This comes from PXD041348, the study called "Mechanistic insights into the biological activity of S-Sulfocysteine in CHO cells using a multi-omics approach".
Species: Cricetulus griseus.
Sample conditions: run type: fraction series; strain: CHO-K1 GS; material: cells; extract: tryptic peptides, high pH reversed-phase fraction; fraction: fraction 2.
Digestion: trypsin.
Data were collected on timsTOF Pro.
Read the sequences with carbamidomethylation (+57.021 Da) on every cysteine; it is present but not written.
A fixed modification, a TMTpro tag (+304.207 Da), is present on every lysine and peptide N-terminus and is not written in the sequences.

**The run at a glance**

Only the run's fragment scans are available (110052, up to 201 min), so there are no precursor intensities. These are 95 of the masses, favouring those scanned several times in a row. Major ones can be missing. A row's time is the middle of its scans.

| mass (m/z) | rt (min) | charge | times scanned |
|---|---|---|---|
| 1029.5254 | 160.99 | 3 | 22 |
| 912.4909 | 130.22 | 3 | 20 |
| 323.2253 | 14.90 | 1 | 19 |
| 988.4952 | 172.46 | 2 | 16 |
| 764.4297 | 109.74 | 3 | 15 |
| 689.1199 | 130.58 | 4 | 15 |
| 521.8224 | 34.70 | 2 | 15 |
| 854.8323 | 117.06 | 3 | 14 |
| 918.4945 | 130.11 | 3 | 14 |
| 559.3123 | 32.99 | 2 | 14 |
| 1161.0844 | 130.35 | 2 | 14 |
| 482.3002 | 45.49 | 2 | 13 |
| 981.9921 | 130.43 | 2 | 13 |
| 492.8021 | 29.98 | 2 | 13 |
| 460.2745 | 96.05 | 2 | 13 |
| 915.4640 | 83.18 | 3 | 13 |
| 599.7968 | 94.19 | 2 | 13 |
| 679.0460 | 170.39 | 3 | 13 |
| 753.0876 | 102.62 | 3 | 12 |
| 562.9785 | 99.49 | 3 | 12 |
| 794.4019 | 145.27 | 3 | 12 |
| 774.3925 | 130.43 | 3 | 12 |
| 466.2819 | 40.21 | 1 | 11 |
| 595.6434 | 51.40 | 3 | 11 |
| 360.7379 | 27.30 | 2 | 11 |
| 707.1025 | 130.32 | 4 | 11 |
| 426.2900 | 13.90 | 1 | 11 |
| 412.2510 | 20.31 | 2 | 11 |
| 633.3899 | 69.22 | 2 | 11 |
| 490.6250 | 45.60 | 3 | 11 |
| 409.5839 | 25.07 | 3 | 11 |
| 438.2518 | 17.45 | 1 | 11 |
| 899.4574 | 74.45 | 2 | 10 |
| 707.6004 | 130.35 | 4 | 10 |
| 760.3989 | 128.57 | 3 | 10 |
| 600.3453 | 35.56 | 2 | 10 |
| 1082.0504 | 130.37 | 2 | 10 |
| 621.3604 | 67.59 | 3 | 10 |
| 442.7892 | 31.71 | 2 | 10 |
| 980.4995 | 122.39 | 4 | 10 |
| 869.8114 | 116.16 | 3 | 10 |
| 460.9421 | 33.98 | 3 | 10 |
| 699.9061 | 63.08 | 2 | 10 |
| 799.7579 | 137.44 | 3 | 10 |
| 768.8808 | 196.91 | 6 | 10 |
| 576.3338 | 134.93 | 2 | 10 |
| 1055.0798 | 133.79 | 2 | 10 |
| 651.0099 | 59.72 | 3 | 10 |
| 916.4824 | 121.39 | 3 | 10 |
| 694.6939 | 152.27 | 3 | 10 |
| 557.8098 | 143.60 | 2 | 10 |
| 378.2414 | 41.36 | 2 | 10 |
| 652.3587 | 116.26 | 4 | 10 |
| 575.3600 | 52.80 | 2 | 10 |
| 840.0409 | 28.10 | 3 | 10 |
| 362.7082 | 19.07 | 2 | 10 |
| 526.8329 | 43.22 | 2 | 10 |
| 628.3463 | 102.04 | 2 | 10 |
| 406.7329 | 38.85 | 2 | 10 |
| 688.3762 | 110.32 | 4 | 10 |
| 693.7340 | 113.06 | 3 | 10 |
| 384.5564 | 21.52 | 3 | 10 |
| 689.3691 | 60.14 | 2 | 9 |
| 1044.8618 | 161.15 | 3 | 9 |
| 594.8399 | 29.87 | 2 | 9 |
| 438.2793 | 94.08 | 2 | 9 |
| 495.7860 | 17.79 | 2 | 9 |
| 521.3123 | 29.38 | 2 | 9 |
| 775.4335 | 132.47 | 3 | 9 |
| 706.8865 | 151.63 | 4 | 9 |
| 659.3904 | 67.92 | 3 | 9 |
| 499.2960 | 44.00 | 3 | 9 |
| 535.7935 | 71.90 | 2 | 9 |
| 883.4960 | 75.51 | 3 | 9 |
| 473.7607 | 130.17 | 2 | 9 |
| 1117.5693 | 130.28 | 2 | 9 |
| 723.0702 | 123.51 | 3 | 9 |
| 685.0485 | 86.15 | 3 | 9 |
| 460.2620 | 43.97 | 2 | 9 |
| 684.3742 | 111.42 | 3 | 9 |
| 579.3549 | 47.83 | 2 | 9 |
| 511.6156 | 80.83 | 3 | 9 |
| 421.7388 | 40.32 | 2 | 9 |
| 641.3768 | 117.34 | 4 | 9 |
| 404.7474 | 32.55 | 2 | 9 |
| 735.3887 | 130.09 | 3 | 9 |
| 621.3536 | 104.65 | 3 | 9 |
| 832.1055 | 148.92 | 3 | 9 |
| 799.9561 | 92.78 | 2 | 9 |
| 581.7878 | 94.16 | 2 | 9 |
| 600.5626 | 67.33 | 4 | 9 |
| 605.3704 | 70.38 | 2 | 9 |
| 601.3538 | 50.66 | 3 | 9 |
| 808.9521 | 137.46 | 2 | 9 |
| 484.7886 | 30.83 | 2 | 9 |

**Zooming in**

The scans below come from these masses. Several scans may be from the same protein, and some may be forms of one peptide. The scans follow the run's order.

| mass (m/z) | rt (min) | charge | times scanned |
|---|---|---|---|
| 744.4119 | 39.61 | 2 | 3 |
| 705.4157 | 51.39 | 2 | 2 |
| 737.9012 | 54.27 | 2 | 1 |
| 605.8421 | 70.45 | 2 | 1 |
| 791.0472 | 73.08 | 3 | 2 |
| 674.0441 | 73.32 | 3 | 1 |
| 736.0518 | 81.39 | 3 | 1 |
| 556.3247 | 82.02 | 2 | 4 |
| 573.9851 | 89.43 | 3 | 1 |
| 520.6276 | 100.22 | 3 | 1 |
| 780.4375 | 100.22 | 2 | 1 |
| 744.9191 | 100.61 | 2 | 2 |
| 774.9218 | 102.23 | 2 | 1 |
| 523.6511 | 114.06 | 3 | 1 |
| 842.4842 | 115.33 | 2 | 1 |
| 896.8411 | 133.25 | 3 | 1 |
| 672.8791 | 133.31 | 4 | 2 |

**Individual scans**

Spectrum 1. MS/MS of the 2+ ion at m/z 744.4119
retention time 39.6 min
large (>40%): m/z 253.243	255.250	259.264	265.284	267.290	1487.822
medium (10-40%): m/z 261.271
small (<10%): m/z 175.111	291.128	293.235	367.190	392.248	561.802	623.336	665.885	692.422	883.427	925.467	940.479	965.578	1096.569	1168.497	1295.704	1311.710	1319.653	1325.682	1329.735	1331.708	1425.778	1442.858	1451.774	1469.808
Putative IDs:
1. STESSSGPK	70%
Peaks accounted for: y4 = 692.422, y8 = 1096.569, b1 = 392.248, b6 = 883.427, precursor = 1487.822

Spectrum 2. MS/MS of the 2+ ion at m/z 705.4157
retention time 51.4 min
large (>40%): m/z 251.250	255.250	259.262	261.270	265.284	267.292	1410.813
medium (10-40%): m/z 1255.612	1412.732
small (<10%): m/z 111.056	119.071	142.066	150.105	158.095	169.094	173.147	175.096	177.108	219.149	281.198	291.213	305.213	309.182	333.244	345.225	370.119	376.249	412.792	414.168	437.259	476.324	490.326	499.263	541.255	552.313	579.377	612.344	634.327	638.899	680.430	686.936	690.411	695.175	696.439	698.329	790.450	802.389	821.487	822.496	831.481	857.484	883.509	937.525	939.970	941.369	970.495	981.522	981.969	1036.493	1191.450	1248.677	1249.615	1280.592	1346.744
Putative IDs:
1. APEQTAGK	45%
Peaks accounted for: y3 = 579.377, y4 = 680.430, y6 = 937.525, b1 = 376.249, tag ion = 305.213

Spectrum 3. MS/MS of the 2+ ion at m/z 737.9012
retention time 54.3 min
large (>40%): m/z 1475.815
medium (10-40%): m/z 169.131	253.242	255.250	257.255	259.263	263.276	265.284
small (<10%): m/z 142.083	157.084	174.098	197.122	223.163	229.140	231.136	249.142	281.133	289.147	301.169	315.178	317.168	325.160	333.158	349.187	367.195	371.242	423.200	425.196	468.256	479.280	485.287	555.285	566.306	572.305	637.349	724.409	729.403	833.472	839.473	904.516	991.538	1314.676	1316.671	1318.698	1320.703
Putative IDs: unidentified

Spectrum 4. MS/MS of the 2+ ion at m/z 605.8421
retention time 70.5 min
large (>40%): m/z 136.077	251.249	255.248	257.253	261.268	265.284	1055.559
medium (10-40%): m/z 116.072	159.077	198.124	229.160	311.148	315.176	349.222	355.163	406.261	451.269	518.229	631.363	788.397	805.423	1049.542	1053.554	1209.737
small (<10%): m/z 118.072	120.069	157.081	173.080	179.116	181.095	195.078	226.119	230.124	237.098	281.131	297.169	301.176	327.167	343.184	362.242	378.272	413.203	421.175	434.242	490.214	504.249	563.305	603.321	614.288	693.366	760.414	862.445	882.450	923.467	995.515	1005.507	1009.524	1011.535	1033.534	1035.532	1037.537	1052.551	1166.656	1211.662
Putative IDs:
1. TPQEYLR	90%
Peaks accounted for: y3 = 451.269, y6 = 805.423, b1 = 406.261, b3 = 631.363, b4 = 760.414, b5 = 923.467, y3-NH3 = 434.242, y6-NH3 = 788.397, a1 = 378.272, Y immonium = 136.077

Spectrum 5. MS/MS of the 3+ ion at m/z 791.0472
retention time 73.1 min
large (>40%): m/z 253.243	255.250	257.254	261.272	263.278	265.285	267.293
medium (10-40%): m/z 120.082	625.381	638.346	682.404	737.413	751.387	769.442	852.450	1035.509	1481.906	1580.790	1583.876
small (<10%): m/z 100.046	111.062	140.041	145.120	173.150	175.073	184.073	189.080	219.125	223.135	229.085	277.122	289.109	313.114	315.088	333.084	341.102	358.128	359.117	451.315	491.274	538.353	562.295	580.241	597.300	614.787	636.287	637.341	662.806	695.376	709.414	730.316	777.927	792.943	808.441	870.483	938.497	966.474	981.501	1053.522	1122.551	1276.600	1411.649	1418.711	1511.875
Putative IDs:
1. DAFVDNSSSNCTSGSSK	99%
Peaks accounted for: y1 = 451.315, y2 = 538.353, y3 = 625.381, y4 = 682.404, y5 = 769.442, y6 = 870.483, b2 = 491.274, b3 = 638.346, b4 = 737.413, b5 = 852.450, b6 = 966.474, b7 = 1053.522, b7-H2O = 1035.509, b8-H2O = 1122.551, a4 = 709.414, F immonium = 120.082

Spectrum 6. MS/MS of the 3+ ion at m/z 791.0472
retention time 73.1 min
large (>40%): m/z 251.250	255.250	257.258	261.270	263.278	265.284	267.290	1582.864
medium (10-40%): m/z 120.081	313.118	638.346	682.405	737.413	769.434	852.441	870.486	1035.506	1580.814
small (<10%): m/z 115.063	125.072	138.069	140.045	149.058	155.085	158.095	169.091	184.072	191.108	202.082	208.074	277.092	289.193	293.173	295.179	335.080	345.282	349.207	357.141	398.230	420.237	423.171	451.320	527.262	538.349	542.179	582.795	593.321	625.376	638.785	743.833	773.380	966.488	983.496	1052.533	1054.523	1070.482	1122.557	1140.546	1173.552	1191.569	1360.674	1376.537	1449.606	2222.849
Same precursor as scan 5 and at about the same time. Shared peaks include scan 5's b5, b6, y1, y2, y3, y4, y5 and y6.
Putative IDs:
1. DAFVDNSSSNCTSGSSK	99%
Peaks accounted for: y1 = 451.320, y2 = 538.349, y3 = 625.376, y4 = 682.405, y5 = 769.434, y6 = 870.486, b1 = 420.237, b3 = 638.346, b4 = 737.413, b5 = 852.441, b6 = 966.488, b8 = 1140.546, b7-H2O = 1035.506, F immonium = 120.081

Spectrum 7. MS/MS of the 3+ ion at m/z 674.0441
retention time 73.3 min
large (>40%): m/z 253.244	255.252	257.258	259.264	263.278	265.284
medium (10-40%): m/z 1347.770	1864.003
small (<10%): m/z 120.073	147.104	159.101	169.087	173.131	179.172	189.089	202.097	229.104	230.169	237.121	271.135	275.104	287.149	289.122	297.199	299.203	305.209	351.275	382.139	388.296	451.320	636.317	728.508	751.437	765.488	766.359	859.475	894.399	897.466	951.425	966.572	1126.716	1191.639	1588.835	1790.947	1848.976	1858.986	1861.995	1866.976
Putative IDs:
1. SEDEEGWKK	90%
Peaks accounted for: y1 = 451.320, y4 = 1126.716, b3 = 636.317, b5 = 894.399, b6 = 951.425

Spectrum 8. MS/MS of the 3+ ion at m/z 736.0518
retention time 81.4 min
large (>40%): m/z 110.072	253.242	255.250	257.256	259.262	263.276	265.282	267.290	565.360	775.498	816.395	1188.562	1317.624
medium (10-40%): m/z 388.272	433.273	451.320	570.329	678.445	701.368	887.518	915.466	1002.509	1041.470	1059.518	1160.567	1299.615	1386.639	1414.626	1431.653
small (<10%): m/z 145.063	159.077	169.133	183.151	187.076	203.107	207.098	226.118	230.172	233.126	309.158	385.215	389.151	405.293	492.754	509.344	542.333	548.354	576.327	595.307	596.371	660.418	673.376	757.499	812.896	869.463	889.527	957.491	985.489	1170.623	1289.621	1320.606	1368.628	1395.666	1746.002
Putative IDs:
1. QHMDVSGEENPLNK	99%
Peaks accounted for: y1 = 451.320, y2 = 565.360, y3 = 678.445, y4 = 775.498, y5 = 889.527, b1 = 433.273, b2 = 570.329, b3 = 701.368, b4 = 816.395, b5 = 915.466, b6 = 1002.509, b7 = 1059.518, b8 = 1188.562, b9 = 1317.624, b10 = 1431.653, b6-NH3 = 985.489, b6-H2O 2+ = 492.754, b9-H2O = 1299.615, b10-NH3 = 1414.626, b12-NH3 2+ = 812.896, a2 = 542.333, a3 = 673.376, a8 = 1160.567, H immonium = 110.072

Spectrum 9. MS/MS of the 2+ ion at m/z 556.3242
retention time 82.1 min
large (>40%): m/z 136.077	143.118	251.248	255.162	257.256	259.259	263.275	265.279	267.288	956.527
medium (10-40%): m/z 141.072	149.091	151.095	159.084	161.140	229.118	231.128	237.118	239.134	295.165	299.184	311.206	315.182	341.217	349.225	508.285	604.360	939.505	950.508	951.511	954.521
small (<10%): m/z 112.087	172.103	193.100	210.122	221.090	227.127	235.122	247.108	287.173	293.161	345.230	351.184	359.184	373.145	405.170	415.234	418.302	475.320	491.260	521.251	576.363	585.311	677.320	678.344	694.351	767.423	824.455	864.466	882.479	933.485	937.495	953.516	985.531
Putative IDs:
1. IGEYGLR	45%
Peaks accounted for: y3 = 345.230, y4 = 508.285, y6 = 694.351, b1 = 418.302, b2 = 475.320, b3 = 604.360, b4 = 767.423, b5 = 824.455, y4-NH3 = 491.260, y6-NH3 = 677.320, a3 = 576.363, R-NH3 immonium = 112.087, Y immonium = 136.077

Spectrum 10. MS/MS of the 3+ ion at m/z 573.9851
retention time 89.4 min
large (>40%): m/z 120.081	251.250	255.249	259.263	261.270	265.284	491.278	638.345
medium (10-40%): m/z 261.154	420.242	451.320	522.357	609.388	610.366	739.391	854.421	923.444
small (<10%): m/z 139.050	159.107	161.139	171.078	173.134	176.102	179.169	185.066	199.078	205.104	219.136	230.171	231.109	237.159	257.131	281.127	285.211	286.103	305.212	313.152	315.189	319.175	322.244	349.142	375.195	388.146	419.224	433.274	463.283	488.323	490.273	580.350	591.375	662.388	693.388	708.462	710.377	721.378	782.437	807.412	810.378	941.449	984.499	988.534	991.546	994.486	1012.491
Putative IDs:
1. DAFTDSAVSAK	99%
Peaks accounted for: y1 = 451.320, y2 = 522.357, y3 = 609.388, y4 = 708.462, b1 = 420.242, b2 = 491.278, b3 = 638.345, b4 = 739.391, b5 = 854.421, b6 = 941.449, b7 = 1012.491, y3-H2O = 591.375, b4-H2O = 721.378, b6-H2O = 923.444, b7-H2O = 994.486, a2 = 463.283, a7 = 984.499, F immonium = 120.081, tag ion = 305.212

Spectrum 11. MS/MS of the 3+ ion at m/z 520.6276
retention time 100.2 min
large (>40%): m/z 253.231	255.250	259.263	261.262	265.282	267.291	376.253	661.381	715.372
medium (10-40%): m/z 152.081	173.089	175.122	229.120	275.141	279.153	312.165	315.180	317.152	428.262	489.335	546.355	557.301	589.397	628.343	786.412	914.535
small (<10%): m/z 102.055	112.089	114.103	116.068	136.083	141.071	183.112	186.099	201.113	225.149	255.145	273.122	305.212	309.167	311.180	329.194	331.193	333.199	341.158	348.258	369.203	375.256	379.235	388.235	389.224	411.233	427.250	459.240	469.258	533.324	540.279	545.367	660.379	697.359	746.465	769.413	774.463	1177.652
Putative IDs:
1. AIGDLASAEVGPR	99%
Peaks accounted for: y1 = 175.122, y3 = 329.194, y4 = 428.262, y5 = 557.301, y5 2+ = 279.153, y6 = 628.343, y7 = 715.372, y8 = 786.412, b1 = 376.253, b2 = 489.335, b3 = 546.355, b4 = 661.381, b5 = 774.463, y2-NH3 = 255.145, y3-H2O = 311.180, y3-NH3 = 312.165, y4-NH3 = 411.233, y5-NH3 = 540.279, y7-H2O = 697.359, b7-H2O = 914.535, a1 = 348.258, E immonium = 102.055, tag ion = 305.212

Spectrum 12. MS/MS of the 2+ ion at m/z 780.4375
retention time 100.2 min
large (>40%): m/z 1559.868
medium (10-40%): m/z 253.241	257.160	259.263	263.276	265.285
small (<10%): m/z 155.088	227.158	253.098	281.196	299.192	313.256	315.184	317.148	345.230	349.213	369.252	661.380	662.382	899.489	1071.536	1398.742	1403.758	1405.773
Putative IDs:
1. AIGDLASAEVGPR	60%
Peaks accounted for: y9 = 899.489, y11 = 1071.536, b4 = 661.380, precursor = 1559.868

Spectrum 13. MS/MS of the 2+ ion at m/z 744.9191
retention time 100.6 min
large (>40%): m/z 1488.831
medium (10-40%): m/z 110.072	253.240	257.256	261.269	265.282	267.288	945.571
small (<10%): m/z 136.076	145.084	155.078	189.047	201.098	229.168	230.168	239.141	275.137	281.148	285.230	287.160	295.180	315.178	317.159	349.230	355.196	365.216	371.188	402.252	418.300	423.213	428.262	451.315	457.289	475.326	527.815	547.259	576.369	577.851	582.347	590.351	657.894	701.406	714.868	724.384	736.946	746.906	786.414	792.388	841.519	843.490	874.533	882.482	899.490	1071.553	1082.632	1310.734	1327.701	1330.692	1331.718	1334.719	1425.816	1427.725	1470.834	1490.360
Against scan 11, this peptide measures about 71.04 Da lighter. Recurring here: that scan's y4 and y8. Shifted by that mass: scan 11's b2 to 418.300 (b1 here), b3 to 475.326 (b2 here), b4 to 590.351 (b3 here).
Putative IDs:
1. IGDLASAEVGPR	60%
Peaks accounted for: y4 = 428.262, y8 = 786.414, y9 = 899.490, y11 = 1071.553, b1 = 418.300, b2 = 475.326, b3 = 590.351, y9-NH3 = 882.482, b6-H2O = 843.490, precursor = 1488.831

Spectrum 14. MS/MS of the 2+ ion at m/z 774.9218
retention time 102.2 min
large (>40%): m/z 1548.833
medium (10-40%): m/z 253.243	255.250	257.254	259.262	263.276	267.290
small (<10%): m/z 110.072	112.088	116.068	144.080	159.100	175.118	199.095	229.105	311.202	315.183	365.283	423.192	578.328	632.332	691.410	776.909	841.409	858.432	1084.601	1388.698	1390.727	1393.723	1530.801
Putative IDs:
1. CLLPEGASELR	90%
Peaks accounted for: y1 = 175.118, y6 = 632.332, y8 = 858.432, y10 = 1084.601, b2 = 578.328, b3 = 691.410, y8-NH3 = 841.409, precursor = 1548.833, R-NH3 immonium = 112.088

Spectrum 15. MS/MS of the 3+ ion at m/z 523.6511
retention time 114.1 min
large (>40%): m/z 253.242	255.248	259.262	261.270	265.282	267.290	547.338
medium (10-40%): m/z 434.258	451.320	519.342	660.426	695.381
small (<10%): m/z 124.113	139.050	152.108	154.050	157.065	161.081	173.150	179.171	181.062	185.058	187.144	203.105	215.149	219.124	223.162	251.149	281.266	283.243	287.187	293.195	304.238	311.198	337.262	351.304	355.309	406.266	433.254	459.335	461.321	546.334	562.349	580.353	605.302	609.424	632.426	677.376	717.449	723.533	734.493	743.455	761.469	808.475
Putative IDs:
1. ELLTLDEK	99%
Peaks accounted for: y1 = 451.320, y2 = 580.353, y3 = 695.381, y4 = 808.475, b1 = 434.258, b2 = 547.338, b3 = 660.426, b4 = 761.469, y2-H2O = 562.349, y3-H2O = 677.376, b4-H2O = 743.455, a1 = 406.266, a2 = 519.342, a3 = 632.426

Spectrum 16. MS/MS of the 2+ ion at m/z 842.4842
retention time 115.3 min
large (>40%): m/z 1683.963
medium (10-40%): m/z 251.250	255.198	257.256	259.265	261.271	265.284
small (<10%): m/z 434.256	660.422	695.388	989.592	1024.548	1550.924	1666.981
Against scan 15, the neutral mass is about 115.02 Da heavier. Shared peaks include that scan's b1 and b3. Shifted by that mass: that scan's y2 to 695.388 (y3 here).
Putative IDs:
1. ELLTLDEKD	90%
Peaks accounted for: y3 = 695.388, y6 = 1024.548, b1 = 434.256, b3 = 660.422, b8 = 1550.924, precursor = 1683.963

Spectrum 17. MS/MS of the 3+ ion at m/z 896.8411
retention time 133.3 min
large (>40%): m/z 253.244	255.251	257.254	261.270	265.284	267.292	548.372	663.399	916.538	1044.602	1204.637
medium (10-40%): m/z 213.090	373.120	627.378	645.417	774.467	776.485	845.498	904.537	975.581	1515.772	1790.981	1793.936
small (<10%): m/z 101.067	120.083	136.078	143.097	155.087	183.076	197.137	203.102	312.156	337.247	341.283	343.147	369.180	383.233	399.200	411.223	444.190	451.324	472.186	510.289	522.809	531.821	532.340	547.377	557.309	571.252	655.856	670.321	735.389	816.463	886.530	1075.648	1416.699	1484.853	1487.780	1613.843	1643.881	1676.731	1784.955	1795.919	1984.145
Putative IDs:
1. VQIEAAQCPDVVVAQIDPK	90%
Peaks accounted for: y1 = 451.324, y2 = 548.372, y3 = 663.399, y4 = 776.485, y5 = 904.537, y6 = 975.581, y11 = 1484.853, b2 = 532.340, b3 = 645.417, b4 = 774.467, b5 = 845.498, b6 = 916.538, b7 = 1044.602, b8 = 1204.637, b10 = 1416.699, b11 = 1515.772, b14 = 1784.955, y5-H2O = 886.530, a11 = 1487.780, int PDV = 312.156, int CPD = 373.120, int PDVV = 411.223, int CPDV = 472.186, int PDVVV = 510.289

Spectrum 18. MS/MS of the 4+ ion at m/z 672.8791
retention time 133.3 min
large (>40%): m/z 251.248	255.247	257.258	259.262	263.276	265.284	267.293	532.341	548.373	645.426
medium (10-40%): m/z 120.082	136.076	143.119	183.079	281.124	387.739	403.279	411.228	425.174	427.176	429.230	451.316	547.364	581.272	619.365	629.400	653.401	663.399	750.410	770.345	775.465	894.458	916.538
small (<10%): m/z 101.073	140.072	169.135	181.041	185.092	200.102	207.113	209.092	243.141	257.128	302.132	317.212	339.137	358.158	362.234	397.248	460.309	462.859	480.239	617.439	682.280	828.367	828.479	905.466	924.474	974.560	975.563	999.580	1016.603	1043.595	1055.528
Same neutral mass as scan 17, in a different charge state and at about the same time. The peaks in common include scan 17's b2, b3, b6, y1, y2 and y3.
Putative IDs:
1. VQIEAAQCPDVVVAQIDPK	90%
Peaks accounted for: y1 = 451.316, y2 = 548.373, y3 = 663.399, b2 = 532.341, b3 = 645.426, b6 = 916.538, b5-NH3 = 828.479

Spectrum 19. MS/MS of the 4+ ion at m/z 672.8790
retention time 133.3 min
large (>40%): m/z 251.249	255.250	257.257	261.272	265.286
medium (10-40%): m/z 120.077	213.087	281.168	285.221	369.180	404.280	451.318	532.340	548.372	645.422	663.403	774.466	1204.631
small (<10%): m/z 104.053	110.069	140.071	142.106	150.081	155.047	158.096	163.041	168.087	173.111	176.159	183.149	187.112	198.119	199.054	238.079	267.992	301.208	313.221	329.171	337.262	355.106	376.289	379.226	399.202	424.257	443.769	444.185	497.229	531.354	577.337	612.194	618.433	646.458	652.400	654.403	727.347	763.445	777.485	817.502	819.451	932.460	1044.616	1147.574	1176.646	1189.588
The same precursor as scan 18 and at about the same time. The peaks in common include that scan's b2, b3, y1, y2 and y3.
Putative IDs:
1. VQIEAAQCPDVVVAQIDPK	99%
Peaks accounted for: y1 = 451.318, y2 = 548.372, y3 = 663.403, b1 = 404.280, b2 = 532.340, b3 = 645.422, b4 = 774.466, b8 = 1204.631, y5-H2O 2+ = 443.769, a1 = 376.289

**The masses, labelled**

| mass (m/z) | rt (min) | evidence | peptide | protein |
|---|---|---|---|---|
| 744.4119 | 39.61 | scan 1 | STESSSGPK (uncertain) | Atxn2, if the peptide is right |
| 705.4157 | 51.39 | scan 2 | APEQTAGK (only a guess) | Rnpep, if the peptide is right |
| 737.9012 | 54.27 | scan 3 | unknown | - |
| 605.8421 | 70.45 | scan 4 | TPQEYLR | Gemin2 |
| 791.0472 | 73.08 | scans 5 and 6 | DAFVDNSSSNCTSGSSK | Atxn2 |
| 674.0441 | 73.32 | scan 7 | SEDEEGWKK | Gemin2 |
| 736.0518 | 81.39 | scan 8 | QHMDVSGEENPLNK | Rnpep |
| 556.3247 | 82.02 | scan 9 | IGEYGLR (only a guess) | Rps9, if the peptide is right |
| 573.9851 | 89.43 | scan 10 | DAFTDSAVSAK | Atxn2 |
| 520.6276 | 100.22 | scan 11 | AIGDLASAEVGPR | Rnpep |
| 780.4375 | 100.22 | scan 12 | AIGDLASAEVGPR (uncertain) | Rnpep, if the peptide is right |
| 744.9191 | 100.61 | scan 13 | IGDLASAEVGPR (uncertain) | Rnpep, if the peptide is right |
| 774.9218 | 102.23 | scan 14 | CLLPEGASELR | Rnpep |
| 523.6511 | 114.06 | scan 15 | ELLTLDEK | Rps9 |
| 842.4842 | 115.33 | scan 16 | ELLTLDEKD | Rps9 |
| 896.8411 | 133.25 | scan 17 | VQIEAAQCPDVVVAQIDPK | Gemin2 |
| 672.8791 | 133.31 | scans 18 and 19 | VQIEAAQCPDVVVAQIDPK | Gemin2 |

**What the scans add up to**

- Scans 4, 7, 17, 18 and 19: 3 peptides of Gem-associated protein 2 (Gemin2, G3HGF8). These scans cover residues 37-43, 45-63 and 127-135 of its 269 residues.
- Scans 5, 6 and 10: 2 peptides of Ataxin-2 isoform X3 (Atxn2, A0A9J7FYN4). These scans cover residues 316-326 and 807-823 of its 1280 residues. Scan 1 may belong here too.
- Scans 8, 11 and 14: 3 peptides of Aminopeptidase B (Rnpep, A0A8C2MKF9). These scans cover residues 69-79, 234-246 and 381-394 of its 650 residues. Scans 2, 12 and 13 may belong here too.
- Scans 15 and 16: 2 peptides of Small ribosomal subunit protein uS4 (Rps9, A0A3L7H764). These scans cover residues 59-67 of its 194 residues. Scan 9 may belong here too.